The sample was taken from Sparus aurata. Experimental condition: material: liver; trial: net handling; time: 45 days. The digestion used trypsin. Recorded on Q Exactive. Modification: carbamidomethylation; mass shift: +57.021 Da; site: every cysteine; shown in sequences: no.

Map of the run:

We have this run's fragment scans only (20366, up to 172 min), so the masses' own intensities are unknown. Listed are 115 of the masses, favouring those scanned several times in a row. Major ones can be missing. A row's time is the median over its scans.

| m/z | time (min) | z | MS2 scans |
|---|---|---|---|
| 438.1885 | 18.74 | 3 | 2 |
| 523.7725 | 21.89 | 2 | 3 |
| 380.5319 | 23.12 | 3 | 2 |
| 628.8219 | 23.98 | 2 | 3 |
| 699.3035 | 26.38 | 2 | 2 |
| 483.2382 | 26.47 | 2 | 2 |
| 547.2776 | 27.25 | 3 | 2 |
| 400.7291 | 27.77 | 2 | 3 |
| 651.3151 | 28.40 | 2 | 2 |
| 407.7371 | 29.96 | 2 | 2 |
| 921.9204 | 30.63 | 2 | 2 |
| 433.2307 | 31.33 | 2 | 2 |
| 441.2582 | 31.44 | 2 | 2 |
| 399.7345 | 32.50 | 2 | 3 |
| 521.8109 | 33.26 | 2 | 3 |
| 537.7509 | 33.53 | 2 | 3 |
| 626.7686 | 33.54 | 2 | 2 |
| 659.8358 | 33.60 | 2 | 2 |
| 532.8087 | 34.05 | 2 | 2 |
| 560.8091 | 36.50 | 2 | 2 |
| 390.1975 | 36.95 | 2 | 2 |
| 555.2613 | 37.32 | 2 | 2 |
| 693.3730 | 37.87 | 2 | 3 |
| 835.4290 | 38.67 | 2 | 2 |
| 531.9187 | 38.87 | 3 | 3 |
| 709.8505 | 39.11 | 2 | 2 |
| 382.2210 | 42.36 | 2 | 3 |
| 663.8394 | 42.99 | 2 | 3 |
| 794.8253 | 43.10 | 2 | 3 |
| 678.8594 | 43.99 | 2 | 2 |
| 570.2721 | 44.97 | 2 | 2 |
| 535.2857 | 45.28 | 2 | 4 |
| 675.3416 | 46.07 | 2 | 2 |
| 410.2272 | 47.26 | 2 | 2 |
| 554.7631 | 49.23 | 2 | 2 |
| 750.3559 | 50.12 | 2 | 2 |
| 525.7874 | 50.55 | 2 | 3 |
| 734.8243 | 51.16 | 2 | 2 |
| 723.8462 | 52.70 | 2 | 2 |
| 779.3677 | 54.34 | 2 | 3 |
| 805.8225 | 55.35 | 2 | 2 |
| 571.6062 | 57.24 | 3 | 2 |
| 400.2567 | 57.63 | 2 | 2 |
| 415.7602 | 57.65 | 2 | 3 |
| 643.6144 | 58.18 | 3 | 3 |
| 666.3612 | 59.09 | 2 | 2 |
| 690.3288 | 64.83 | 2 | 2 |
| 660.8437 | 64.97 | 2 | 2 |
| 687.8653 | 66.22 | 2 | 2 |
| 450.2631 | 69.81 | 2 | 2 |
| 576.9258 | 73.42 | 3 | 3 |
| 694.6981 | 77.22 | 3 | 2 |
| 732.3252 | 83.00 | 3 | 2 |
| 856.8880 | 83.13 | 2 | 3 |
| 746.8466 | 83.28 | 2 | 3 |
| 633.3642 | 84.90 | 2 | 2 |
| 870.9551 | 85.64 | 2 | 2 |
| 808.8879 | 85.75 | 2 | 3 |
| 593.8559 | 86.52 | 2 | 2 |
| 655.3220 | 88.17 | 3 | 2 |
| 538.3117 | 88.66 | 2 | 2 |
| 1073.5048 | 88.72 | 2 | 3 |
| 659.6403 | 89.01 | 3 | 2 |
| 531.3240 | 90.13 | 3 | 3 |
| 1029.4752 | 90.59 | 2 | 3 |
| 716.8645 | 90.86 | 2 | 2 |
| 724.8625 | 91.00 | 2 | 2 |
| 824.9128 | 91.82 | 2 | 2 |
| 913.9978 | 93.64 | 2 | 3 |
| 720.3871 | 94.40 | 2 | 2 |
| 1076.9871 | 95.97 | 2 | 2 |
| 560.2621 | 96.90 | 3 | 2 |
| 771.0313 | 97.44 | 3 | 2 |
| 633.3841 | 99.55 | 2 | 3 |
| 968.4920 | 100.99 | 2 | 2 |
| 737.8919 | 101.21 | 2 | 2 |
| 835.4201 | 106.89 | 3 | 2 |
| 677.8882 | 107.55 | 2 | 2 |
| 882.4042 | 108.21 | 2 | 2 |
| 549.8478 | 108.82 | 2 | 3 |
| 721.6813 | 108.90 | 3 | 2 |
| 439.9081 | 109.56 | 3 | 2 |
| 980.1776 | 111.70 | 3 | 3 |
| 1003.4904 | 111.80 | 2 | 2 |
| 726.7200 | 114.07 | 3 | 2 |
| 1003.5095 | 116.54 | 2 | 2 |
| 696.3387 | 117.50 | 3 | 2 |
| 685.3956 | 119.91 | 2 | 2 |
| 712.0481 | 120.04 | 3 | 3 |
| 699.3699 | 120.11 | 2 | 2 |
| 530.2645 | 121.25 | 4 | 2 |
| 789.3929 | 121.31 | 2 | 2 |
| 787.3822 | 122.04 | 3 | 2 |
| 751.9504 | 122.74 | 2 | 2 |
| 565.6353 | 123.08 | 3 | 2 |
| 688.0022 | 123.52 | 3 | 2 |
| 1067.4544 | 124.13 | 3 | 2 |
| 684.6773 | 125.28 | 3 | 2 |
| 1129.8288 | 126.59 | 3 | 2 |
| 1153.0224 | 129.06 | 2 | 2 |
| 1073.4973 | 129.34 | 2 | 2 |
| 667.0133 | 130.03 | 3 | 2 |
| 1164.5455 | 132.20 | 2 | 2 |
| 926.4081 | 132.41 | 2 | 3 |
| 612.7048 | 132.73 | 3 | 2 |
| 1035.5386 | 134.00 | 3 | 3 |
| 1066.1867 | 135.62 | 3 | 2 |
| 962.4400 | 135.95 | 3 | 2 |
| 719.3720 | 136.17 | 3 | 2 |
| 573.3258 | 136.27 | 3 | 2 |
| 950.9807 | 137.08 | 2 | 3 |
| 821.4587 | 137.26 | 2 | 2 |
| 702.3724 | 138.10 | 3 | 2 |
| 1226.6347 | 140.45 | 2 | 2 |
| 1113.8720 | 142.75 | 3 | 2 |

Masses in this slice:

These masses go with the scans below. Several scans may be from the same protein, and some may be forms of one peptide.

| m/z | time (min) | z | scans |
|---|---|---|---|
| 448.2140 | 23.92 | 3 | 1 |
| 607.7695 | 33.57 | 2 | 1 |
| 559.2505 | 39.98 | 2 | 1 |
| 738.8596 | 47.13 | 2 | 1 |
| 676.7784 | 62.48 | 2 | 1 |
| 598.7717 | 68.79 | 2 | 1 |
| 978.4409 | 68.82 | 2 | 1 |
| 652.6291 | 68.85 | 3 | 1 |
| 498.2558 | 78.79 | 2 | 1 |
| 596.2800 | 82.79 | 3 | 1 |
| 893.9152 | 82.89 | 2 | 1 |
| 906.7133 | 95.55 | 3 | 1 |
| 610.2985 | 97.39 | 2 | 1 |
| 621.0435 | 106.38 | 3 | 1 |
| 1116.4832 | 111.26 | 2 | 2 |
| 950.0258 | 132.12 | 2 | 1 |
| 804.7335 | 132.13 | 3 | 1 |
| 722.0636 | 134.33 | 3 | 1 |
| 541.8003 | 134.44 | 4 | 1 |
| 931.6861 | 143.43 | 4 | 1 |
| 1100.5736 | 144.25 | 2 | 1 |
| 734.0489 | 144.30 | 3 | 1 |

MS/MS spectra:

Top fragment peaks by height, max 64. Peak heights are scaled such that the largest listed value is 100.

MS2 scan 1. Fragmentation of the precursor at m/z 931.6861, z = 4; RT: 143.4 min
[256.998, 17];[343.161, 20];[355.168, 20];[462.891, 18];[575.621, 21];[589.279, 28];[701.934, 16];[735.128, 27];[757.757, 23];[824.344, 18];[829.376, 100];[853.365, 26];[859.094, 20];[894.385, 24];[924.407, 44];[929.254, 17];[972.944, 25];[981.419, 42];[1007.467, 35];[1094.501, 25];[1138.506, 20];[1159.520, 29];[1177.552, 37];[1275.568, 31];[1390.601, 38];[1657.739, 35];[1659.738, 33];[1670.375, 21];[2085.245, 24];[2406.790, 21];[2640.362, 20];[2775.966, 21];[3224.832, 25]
Suggested sequence: ELHGSAEEAGITIVNEMGLDPGIDHMLAMECIDR [90%]
Interpreted peaks: internal VNE = 343.161 | b12-H2O++ = 589.279 | y14++ = 829.376 | b8 = 853.365 | y7 = 894.385 | b9 = 924.407 | b10 = 981.419 | y8 = 1007.467 | b11 = 1094.501 | y9 = 1138.506 | b12-H2O = 1177.552 | y10 = 1275.568 | y11 = 1390.601 | y14 = 1657.739

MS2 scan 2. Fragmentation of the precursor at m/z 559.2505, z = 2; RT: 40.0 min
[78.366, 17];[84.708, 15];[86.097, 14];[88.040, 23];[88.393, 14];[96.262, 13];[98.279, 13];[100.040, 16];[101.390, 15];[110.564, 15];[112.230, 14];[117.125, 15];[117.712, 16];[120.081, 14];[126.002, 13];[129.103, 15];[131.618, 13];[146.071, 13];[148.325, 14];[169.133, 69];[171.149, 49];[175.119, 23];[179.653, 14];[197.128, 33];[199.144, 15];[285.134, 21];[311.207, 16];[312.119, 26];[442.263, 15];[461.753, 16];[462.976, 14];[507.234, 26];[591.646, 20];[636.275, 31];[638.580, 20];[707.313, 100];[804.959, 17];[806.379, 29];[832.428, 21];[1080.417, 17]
Suggested sequence: (ac)-GDPVAECTAR [99%]
Interpreted peaks: immonium D = 88.040 | b1 = 100.040 | y1 = 175.119 | b3 = 312.119 | y4 = 507.234 | y5 = 636.275 | y6 = 707.313 | y7 = 806.379

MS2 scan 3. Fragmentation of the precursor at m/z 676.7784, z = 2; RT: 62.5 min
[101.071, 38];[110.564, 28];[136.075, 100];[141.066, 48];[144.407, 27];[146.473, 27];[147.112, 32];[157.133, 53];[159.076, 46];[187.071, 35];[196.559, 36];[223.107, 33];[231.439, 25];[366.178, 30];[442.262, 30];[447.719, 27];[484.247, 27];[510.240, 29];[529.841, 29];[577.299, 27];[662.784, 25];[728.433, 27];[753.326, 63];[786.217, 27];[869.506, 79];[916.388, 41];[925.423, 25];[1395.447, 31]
Suggested sequence: GESYYQDMMTK [99%]
Interpreted peaks: immonium Q = 101.071 | immonium Y = 136.075 | y1 = 147.112 | a2 = 159.076 | b2 = 187.071 | y4 = 510.240 | y6 = 753.326 | y7 = 916.388

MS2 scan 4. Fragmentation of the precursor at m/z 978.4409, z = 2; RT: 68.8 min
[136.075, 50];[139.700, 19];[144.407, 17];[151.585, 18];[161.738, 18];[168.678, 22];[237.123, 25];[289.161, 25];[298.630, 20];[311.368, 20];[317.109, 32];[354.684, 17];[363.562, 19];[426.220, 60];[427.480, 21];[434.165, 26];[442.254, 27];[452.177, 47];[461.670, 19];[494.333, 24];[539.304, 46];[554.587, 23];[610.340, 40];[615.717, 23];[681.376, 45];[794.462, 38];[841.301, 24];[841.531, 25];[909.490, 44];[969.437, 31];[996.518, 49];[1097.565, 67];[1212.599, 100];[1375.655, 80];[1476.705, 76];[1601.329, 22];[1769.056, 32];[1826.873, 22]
Suggested sequence: SDGGYTYDTSDLAALHNR [99%]
Interpreted peaks: immonium Y = 136.075 | y2 = 289.161 | b4 = 317.109 | y3 = 426.220 | y4 = 539.304 | y5 = 610.340 | y6 = 681.376 | y7 = 794.462 | b8-H2O = 841.301 | y8 = 909.490 | precursor-H2O++ = 969.437 | y9 = 996.518 | y10 = 1097.565 | y11 = 1212.599 | y12 = 1375.655 | y13 = 1476.705

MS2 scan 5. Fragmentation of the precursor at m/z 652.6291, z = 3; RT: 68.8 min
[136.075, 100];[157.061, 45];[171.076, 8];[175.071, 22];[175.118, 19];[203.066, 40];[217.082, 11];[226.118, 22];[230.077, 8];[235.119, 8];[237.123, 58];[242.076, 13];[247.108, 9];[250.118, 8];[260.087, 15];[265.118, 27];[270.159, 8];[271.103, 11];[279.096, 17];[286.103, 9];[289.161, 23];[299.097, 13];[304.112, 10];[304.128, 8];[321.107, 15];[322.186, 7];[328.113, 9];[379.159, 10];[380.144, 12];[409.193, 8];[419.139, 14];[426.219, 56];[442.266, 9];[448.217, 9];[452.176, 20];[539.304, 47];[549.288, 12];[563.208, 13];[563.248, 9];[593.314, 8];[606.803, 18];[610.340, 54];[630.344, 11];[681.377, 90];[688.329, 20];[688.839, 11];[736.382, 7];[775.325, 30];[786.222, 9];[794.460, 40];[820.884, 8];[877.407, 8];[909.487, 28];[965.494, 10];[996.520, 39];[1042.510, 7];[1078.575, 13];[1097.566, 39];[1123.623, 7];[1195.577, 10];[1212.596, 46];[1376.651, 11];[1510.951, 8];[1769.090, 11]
The same neutral mass as scan 4, at another charge and at about the same time. Recurring here: scan 4's y4, y5, y6, y7, y8, y9, y10 and y11.
Suggested sequence: SDGGYTYDTSDLAALHNR [99%]
Interpreted peaks: immonium Y = 136.075 | a2 = 175.071 | y1 = 175.118 | b2 = 203.066 | internal DT = 217.082 | internal DGG = 230.077 | internal YT-CO = 237.123 | b3-H2O = 242.076 | internal YT-H2O = 247.108 | b3 = 260.087 | internal YT = 265.118 | y4++ = 270.159 | internal YD = 279.096 | internal DTS-H2O = 286.103 | y2 = 289.161 | b4-H2O = 299.097 | internal DTS = 304.112 | internal ALH = 322.186 | internal GGYT = 379.159 | internal TYD = 380.144 | y3-NH3 = 409.193 | internal DTSD = 419.139 | y3 = 426.219 | y4 = 539.304 | y10++ = 549.288 | b6-H2O = 563.208 | y5-NH3 = 593.314 | y11++ = 606.803 | y5 = 610.340 | y6 = 681.377 | y12++ = 688.329 | y7 = 794.460 | y16++ = 877.407 | y8 = 909.487 | y9 = 996.520 | y10 = 1097.566 | y11-NH3 = 1195.577 | y11 = 1212.596

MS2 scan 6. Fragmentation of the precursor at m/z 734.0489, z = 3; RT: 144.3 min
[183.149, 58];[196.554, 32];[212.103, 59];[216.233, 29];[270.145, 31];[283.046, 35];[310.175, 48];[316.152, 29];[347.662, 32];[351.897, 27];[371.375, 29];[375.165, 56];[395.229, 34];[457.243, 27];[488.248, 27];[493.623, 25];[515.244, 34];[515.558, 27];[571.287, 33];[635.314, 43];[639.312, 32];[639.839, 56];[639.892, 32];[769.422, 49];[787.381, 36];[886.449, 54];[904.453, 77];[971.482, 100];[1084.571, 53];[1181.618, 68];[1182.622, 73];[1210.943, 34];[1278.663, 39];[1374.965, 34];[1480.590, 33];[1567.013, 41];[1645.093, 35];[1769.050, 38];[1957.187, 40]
Suggested sequence: FPNYLTVSPPISDLQAFYK [90%]
Interpreted peaks: y2 = 310.175 | internal ISD = 316.152 | internal PNY = 375.165 | internal SPPI = 395.229 | y3 = 457.243 | internal PNYL = 488.248 | b5 = 635.314 | y5-NH3 = 639.312 | y11++ = 639.839 | y6 = 769.422 | b8-H2O = 904.453 | y8 = 971.482 | y9 = 1084.571 | y10 = 1181.618 | y10 iso1 = 1182.622 | y11 = 1278.663

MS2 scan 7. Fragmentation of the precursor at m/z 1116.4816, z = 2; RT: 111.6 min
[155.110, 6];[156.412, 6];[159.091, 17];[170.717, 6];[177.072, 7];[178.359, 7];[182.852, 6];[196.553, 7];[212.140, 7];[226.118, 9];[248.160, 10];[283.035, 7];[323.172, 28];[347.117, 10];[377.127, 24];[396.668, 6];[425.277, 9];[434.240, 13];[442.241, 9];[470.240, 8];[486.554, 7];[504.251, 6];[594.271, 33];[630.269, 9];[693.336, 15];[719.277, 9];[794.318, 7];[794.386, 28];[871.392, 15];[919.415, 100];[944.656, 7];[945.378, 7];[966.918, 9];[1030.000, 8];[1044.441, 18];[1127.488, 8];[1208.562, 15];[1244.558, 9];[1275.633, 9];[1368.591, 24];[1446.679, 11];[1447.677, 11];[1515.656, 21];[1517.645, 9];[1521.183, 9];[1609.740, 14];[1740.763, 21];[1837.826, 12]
Suggested sequence: FSCPPQFCGEEVTVCWTK [99%]
Interpreted peaks: immonium W = 159.091 | internal PQ = 226.118 | y2 = 248.160 | internal PPQ = 323.172 | internal CW = 347.117 | b3-H2O = 377.127 | y3 = 434.240 | internal PPQF = 470.240 | y4 = 594.271 | internal PPQFC = 630.269 | y5 = 693.336 | internal PQFCGE = 719.277 | y6 = 794.386 | y15++ = 919.415 | y10 = 1208.562 | y11 = 1368.591 | y12 = 1515.656 | y14 = 1740.763 | y15 = 1837.826

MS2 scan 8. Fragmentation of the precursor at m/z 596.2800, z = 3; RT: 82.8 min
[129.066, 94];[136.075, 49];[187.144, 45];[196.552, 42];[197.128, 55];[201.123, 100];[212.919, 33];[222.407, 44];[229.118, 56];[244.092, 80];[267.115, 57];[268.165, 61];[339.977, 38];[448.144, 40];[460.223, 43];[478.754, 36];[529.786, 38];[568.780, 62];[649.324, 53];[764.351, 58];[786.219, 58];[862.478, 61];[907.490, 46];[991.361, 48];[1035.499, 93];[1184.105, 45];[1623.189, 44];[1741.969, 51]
Suggested sequence: GADIMYTGTIDCWRK [90%]
Interpreted peaks: b2 = 129.066 | immonium Y = 136.075 | b3 = 244.092 | y9++ = 568.780 | y4 = 649.324 | y5 = 764.351 | y8 = 1035.499

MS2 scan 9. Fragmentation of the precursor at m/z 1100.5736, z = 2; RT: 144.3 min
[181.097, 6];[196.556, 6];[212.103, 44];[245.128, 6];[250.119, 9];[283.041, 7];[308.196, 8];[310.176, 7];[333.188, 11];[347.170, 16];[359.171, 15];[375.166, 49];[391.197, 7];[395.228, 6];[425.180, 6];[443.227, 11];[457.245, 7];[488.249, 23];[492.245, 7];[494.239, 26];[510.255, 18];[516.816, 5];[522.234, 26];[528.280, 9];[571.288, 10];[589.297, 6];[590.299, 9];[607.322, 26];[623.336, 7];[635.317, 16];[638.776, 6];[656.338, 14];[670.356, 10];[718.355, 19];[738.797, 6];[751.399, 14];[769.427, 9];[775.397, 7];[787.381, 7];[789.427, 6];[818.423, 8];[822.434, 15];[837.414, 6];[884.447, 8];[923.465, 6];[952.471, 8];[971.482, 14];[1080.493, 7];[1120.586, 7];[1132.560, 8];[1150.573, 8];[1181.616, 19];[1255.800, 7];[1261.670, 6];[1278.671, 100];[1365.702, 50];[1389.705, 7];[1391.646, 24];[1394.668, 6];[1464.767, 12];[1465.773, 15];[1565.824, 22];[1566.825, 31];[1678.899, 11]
The same neutral mass as scan 6, at another charge and at about the same time. Recurring here: scan 6's b5, y2, y3, y6, y8, y10 and y11.
Suggested sequence: FPNYLTVSPPISDLQAFYK [99%]
Interpreted peaks: internal PN = 212.103 | b2 = 245.128 | internal PPI = 308.196 | y2 = 310.176 | internal QAF = 347.170 | b3 = 359.171 | internal PNY = 375.166 | internal NYL = 391.197 | internal SPPI = 395.228 | y3 = 457.245 | internal PNYL = 488.249 | internal NYLT = 492.245 | a4 = 494.239 | internal PPISD = 510.255 | b4 = 522.234 | y4 = 528.280 | internal PNYLT = 589.297 | a5 = 607.322 | internal PPISDL = 623.336 | b5 = 635.317 | y5 = 656.338 | b6-H2O = 718.355 | y6 = 769.427 | y7 = 884.447 | y8 = 971.482 | y10 = 1181.616 | y11 = 1278.671 | y12 = 1365.702 | y13 = 1464.767 | y13 iso1 = 1465.773 | y14 = 1565.824 | y14 iso1 = 1566.825 | y15 = 1678.899

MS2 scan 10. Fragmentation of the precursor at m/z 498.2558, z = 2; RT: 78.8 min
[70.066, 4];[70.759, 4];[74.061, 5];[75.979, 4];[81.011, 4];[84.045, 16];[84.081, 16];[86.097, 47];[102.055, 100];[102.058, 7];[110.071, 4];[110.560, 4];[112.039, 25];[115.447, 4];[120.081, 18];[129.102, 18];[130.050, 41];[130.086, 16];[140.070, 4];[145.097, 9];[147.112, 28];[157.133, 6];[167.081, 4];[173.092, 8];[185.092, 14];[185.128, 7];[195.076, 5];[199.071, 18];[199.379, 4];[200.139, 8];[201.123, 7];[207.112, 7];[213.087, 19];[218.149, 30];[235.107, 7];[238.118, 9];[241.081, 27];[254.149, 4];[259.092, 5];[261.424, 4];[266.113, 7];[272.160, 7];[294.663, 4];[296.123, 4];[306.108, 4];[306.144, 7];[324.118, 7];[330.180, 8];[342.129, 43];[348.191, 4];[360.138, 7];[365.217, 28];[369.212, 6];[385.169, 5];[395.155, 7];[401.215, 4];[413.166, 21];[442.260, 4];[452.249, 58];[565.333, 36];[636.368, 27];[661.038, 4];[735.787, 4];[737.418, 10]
Suggested sequence: (ac)-SETAISFAK [99%]
Interpreted peaks: immonium T = 74.061 | immonium E-H2O = 84.045 | immonium K-NH3 = 84.081 | immonium L/I = 86.097 | a1 = 102.055 | immonium F = 120.081 | y1-H2O = 129.102 | b1 = 130.050 | y1-NH3 = 130.086 | internal TA-CO = 145.097 | y1 = 147.112 | internal AI-CO = 157.133 | internal TA = 173.092 | internal AI = 185.128 | y2-H2O = 200.139 | y2-NH3 = 201.123 | internal SF-CO = 207.112 | y2 = 218.149 | internal SF = 235.107 | b2-H2O = 241.081 | internal AIS-H2O = 254.149 | b2 = 259.092 | internal AIS = 272.160 | internal SFA = 306.144 | b3-H2O = 342.129 | y3-NH3 = 348.191 | b3 = 360.138 | y3 = 365.217 | y7++ = 369.212 | b4-H2O = 413.166 | y4 = 452.249 | y5 = 565.333 | y6 = 636.368 | y7 = 737.418

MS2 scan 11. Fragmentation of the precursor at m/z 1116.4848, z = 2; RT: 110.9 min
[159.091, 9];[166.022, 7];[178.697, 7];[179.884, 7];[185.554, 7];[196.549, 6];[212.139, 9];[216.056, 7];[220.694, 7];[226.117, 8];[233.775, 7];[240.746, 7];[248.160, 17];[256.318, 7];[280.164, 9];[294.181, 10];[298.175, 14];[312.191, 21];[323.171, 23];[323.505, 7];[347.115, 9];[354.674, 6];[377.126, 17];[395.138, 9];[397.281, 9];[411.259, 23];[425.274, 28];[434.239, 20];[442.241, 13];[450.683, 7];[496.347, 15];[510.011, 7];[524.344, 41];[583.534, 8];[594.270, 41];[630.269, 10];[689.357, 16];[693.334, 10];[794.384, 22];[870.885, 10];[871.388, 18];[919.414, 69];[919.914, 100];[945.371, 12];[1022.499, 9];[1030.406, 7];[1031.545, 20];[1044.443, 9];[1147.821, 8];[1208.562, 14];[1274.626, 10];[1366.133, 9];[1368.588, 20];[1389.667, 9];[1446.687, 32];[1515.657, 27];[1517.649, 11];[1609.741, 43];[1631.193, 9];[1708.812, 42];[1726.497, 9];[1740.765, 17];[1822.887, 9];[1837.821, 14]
Same precursor as scan 7. The peaks in common include scan 7's y5, y6, y10, y11, y12, y14, y15 and y15++.
Suggested sequence: FSCPPQFCGEEVTVCWTK [99%]
Interpreted peaks: immonium W = 159.091 | y2 = 248.160 | internal PPQ = 323.171 | b3-H2O = 377.126 | b3 = 395.138 | y3 = 434.239 | y4 = 594.270 | internal PPQFC = 630.269 | y5 = 693.334 | y6 = 794.384 | y14++ = 870.885 | y14++ iso1 = 871.388 | y15++ = 919.414 | y15++ iso1 = 919.914 | y8 = 1022.499 | y10 = 1208.562 | y11 = 1368.588 | y12 = 1515.657 | y14 = 1740.765 | y15 = 1837.821
Further peaks fit a co-eluting peptide: VPTLIVYGDQDTQLGEQSLR, charge 2, m/z 1116.58; its peaks: b3 = 298.175 | b4 = 411.259 | b5 = 524.344 | y6 = 689.357 | y9 = 1031.545 | y11 = 1274.626 | y13 = 1446.687 | y14 = 1609.741 | y15 = 1708.812

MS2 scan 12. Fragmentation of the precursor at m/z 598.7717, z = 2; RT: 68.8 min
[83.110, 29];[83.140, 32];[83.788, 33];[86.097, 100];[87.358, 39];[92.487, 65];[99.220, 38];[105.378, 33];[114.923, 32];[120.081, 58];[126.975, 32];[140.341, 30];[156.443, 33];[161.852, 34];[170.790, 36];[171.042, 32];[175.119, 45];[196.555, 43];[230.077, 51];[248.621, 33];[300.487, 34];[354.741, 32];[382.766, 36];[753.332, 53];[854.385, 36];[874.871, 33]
Suggested sequence: NDLTDGFVCR [90%]
Interpreted peaks: immonium L/I = 86.097 | immonium F = 120.081 | y1 = 175.119 | b2 = 230.077 | y6 = 753.332 | y7 = 854.385

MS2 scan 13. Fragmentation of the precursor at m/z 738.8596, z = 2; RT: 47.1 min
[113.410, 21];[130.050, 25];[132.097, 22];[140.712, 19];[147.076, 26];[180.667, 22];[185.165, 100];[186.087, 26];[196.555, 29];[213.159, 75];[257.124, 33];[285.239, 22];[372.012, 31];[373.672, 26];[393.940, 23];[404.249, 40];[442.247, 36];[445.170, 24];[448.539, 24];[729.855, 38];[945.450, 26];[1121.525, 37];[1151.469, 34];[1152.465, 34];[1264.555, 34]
Suggested sequence: none found

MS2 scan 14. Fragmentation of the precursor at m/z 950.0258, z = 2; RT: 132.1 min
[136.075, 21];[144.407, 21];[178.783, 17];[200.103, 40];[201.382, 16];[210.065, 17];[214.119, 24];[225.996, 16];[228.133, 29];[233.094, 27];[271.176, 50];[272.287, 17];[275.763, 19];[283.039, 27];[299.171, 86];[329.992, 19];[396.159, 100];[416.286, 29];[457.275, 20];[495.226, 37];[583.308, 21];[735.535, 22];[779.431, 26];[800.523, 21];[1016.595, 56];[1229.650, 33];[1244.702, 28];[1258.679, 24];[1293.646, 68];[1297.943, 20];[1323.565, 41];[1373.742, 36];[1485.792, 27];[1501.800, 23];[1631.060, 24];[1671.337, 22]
Suggested sequence: AGAVVQEDISEASLIIGVK [90%]
Interpreted peaks: b3 = 200.103 | internal GAV = 228.133 | a4 = 271.176 | b4 = 299.171 | y4 = 416.286 | y8 = 800.523 | y10 = 1016.595 | y12 = 1244.702 | y13 = 1373.742 | y14 = 1501.800

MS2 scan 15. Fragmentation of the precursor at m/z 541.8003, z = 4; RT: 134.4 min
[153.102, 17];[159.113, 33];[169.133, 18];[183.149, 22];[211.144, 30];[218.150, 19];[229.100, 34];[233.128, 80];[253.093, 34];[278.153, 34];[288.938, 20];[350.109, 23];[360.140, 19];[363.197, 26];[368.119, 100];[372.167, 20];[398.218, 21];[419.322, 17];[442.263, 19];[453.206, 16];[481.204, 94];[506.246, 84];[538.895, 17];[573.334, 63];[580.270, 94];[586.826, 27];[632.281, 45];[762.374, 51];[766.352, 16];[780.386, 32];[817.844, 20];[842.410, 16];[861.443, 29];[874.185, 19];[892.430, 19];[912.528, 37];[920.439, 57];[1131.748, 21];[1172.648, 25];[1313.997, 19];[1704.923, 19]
Suggested sequence: DHDLVISVLPYSFHPLIAK [90%]
Interpreted peaks: internal LP-CO = 183.149 | internal LP = 211.144 | y2 = 218.150 | b2 = 253.093 | b3-H2O = 350.109 | b3 = 368.119 | internal SFH = 372.167 | a4 = 453.206 | b4 = 481.204 | b5 = 580.270 | y10++ = 586.826 | internal PYSFH = 632.281 | b7-H2O = 762.374 | b7 = 780.386 | b8-H2O = 861.443 | y8 = 912.528 | y10 = 1172.648

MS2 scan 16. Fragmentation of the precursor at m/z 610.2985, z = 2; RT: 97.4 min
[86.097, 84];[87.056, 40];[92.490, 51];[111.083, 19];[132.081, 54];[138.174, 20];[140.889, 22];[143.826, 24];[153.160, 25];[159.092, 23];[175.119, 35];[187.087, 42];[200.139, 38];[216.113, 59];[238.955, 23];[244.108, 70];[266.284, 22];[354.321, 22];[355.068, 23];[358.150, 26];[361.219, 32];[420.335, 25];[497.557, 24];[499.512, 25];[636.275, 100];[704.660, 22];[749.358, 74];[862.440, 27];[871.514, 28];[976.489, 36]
Suggested sequence: GWNLICDVSR [99%]
Interpreted peaks: immonium L/I = 86.097 | immonium N = 87.056 | immonium W = 159.092 | y1 = 175.119 | a2 = 216.113 | b2 = 244.108 | b3 = 358.150 | y3 = 361.219 | y5 = 636.275 | y6 = 749.358 | y7 = 862.440 | y8 = 976.489

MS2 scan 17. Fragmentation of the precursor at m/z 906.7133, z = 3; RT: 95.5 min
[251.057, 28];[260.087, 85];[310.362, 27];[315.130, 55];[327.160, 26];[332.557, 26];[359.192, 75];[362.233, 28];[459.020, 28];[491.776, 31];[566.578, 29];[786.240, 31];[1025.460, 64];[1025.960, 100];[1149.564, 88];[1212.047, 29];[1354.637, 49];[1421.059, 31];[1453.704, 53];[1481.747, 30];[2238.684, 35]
Suggested sequence: SDGMYDPMEYENHPELYTSHFR [60%]
Interpreted peaks: b3 = 260.087 | y16++ = 1025.460 | y16++ iso1 = 1025.960 | y9 = 1149.564

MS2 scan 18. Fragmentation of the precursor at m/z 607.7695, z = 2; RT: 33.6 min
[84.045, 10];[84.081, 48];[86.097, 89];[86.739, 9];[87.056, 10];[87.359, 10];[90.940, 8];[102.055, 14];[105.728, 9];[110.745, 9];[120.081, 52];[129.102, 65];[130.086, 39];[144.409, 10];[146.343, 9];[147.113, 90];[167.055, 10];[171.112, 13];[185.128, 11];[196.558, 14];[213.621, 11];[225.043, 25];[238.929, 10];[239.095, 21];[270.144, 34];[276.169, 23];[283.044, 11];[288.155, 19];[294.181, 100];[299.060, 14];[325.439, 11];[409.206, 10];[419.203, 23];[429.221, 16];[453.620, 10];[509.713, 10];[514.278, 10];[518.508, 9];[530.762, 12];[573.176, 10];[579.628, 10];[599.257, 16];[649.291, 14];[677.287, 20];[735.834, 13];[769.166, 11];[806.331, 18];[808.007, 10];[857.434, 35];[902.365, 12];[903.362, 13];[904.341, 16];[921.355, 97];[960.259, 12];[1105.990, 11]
Suggested sequence: RFDEEEDFK [99%]
Interpreted peaks: immonium E-H2O = 84.045 | immonium K-NH3 = 84.081 | immonium E = 102.055 | immonium F = 120.081 | y1-H2O = 129.102 | y1-NH3 = 130.086 | y1 = 147.113 | y2-H2O = 276.169 | y2 = 294.181 | y3 = 409.206 | b3 = 419.203 | precursor-NH3++ = 599.257 | a5 = 649.291 | b5 = 677.287 | b6 = 806.331 | b7 = 921.355

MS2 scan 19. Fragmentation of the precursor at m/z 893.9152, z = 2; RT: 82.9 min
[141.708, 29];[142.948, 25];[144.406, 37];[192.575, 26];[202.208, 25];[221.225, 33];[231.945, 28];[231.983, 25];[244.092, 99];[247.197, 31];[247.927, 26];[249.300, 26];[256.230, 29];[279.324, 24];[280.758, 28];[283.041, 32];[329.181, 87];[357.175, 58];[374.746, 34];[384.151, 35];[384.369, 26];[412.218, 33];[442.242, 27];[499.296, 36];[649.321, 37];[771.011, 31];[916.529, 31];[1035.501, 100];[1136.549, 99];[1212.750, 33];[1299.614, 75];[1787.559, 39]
The same neutral mass as scan 8, in a different charge state and at about the same time. The peaks in common include scan 8's b3, y4 and y8.
Suggested sequence: GADIMYTGTIDCWRK [90%]
Interpreted peaks: b3 = 244.092 | a4 = 329.181 | b4 = 357.175 | y4 = 649.321 | y8 = 1035.501 | y9 = 1136.549 | y10 = 1299.614

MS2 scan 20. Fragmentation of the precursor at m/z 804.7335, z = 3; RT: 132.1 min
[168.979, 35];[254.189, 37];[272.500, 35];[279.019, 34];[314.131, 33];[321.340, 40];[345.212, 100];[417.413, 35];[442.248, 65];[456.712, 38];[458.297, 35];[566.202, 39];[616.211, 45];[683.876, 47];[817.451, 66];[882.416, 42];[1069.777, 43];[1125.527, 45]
Suggested sequence: IEGEQPEVLEEDNLDLMLPTK [60%]
Interpreted peaks: y3 = 345.212 | y4 = 458.297 | y7 = 817.451 | b8 = 882.416

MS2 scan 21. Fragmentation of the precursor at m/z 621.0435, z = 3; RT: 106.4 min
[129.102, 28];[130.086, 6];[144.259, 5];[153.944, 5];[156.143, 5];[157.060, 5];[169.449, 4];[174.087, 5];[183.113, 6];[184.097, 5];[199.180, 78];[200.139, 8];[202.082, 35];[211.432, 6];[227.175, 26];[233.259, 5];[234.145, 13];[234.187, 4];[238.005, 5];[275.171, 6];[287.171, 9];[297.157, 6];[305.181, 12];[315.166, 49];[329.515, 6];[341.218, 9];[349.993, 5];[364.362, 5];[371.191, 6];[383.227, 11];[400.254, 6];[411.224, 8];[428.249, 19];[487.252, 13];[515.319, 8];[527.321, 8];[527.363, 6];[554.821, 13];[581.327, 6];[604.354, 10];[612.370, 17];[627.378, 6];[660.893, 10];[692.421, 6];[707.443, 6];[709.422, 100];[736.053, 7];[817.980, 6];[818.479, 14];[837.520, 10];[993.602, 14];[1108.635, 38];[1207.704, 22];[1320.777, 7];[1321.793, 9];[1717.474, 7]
Suggested sequence: LLSNLLVN(deam)GVKPPPLASK [99%]
Interpreted peaks: y1-H2O = 129.102 | y1-NH3 = 130.086 | internal SN-CO = 174.087 | a2 = 199.180 | internal SN = 202.082 | b2 = 227.175 | y2 = 234.145 | y3-H2O = 287.171 | internal LSN-H2O = 297.157 | y3 = 305.181 | internal LSN = 315.166 | internal NLL = 341.218 | internal VN(deam)GV = 371.191 | y4-H2O = 400.254 | b4-NH3 = 411.224 | b4 = 428.249 | y5 = 515.319 | y11++ = 554.821 | y12++ = 604.354 | y6 = 612.370 | y13++ = 660.893 | y7 = 709.422 | y16++ = 817.980 | y8 = 837.520 | y10 = 993.602 | y11 = 1108.635 | y12 = 1207.704 | y13 = 1320.777

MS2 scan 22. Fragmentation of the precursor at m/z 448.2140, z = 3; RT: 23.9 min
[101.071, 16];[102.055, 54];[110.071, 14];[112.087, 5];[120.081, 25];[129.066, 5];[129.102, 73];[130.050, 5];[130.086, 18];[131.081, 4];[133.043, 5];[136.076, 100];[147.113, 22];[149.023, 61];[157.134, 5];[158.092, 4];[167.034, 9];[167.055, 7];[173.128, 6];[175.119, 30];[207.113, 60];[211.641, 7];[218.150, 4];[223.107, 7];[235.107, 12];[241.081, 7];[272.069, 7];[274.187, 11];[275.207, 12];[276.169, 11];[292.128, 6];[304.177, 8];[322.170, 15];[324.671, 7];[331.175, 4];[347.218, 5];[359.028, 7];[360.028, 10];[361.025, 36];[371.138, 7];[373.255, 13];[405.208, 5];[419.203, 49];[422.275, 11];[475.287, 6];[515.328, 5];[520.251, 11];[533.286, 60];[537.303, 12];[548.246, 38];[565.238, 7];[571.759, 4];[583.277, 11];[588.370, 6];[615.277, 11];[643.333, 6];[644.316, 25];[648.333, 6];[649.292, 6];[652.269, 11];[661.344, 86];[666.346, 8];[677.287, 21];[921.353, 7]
Compared with scan 18, this peptide measures about 128.10 Da heavier. Shared peaks include that scan's b3, b5, b7 and y1. Moved by the same mass: scan 18's y2 to 422.275 (y3 here), y3 to 537.303 (y4 here).
Suggested sequence: RFDEEEDFKK [99%]
Interpreted peaks: immonium E = 102.055 | immonium R-NH3 = 112.087 | immonium F = 120.081 | y1-H2O = 129.102 | y1-NH3 = 130.086 | y1 = 147.113 | y3++ = 211.641 | y2 = 275.207 | b2 = 304.177 | y5-H2O++ = 324.671 | b3 = 419.203 | y3 = 422.275 | a4 = 520.251 | y4 = 537.303 | b4 = 548.246 | y5-H2O = 648.333 | a5 = 649.292 | y5 = 666.346 | b5 = 677.287 | b7 = 921.353

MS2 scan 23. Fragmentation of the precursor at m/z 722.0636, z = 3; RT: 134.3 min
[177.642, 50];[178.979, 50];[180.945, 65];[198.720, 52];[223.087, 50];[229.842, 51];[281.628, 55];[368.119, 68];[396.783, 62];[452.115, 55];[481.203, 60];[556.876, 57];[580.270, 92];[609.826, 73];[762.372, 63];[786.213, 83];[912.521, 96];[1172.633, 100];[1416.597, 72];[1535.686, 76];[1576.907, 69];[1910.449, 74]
Same neutral mass as scan 15, at another charge and at about the same time. Recurring here: scan 15's b3, b4, b5, y8 and y10.
Suggested sequence: DHDLVISVLPYSFHPLIAK [90%]
Interpreted peaks: b3 = 368.119 | b4 = 481.203 | b5 = 580.270 | b7-H2O = 762.372 | y8 = 912.521 | y10 = 1172.633

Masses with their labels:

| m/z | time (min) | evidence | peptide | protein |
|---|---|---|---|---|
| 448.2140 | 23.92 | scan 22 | RFDEEEDFKK | RARS1 |
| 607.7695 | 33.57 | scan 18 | RFDEEEDFK | RARS1 |
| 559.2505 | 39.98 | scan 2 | (ac)-GDPVAECTAR | RARS1 |
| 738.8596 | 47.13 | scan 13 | no label | - |
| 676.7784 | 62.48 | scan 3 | GESYYQDMMTK | RARS1 |
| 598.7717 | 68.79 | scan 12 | NDLTDGFVCR | WxxW domain-containing protein (A0A671WFM9) |
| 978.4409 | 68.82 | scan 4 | SDGGYTYDTSDLAALHNR | RARS1 |
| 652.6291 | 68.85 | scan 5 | SDGGYTYDTSDLAALHNR | RARS1 |
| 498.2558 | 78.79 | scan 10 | (ac)-SETAISFAK | si:dkey-251i10.1 |
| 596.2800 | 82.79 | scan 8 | GADIMYTGTIDCWRK | si:dkey-251i10.1 |
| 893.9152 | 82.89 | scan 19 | GADIMYTGTIDCWRK | si:dkey-251i10.1 |
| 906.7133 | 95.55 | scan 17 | SDGMYDPMEYENHPELYTSHFR (uncertain) | AASS, if the peptide is right |
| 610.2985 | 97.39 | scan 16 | GWNLICDVSR | RARS1 |
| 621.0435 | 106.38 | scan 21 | LLSNLLVN(deam)GVKPPPLASK | RARS1 |
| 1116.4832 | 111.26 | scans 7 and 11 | FSCPPQFCGEEVTVCWTK | WxxW domain-containing protein (A0A671WFM9) |
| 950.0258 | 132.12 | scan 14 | AGAVVQEDISEASLIIGVK | AASS |
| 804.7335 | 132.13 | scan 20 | IEGEQPEVLEEDNLDLMLPTK (uncertain) | EIF2S2, if the peptide is right |
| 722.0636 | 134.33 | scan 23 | DHDLVISVLPYSFHPLIAK | AASS |
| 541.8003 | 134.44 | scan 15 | DHDLVISVLPYSFHPLIAK | AASS |
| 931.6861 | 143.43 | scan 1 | ELHGSAEEAGITIVNEMGLDPGIDHMLAMECIDR | AASS |
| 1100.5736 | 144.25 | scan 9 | FPNYLTVSPPISDLQAFYK | RARS1 |
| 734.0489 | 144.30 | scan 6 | FPNYLTVSPPISDLQAFYK | RARS1 |

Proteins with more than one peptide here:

- Scans 1, 14, 15 and 23: 3 peptides of Alpha-aminoadipic semialdehyde synthase, mitochondrial (AASS, A0A671V066). These scans cover residues 78-96, 550-568 and 589-622 of its 930 residues. Scan 17 may belong here too.
- Scans 2, 3, 4, 5, 6, 9, 16, 18, 21 and 22: 8 peptides of Arginine--tRNA ligase, cytoplasmic (RARS1, A0A671UPK1). These scans cover residues 2-11, 174-191, 256-274, 279-288, 307-316, 334-344 and 378-395 of its 660 residues.
- Scans 7, 11 and 12: 2 peptides of WxxW domain-containing protein (LOC115573656, A0A671WFM9). These scans cover residues 135-144 and 160-177 of its 266 residues.
- Scans 8, 10 and 19: 2 peptides of ADP/ATP translocase (si:dkey-251i10.1, A0A671YVT8). These scans cover residues 2-10 and 246-260 of its 306 residues.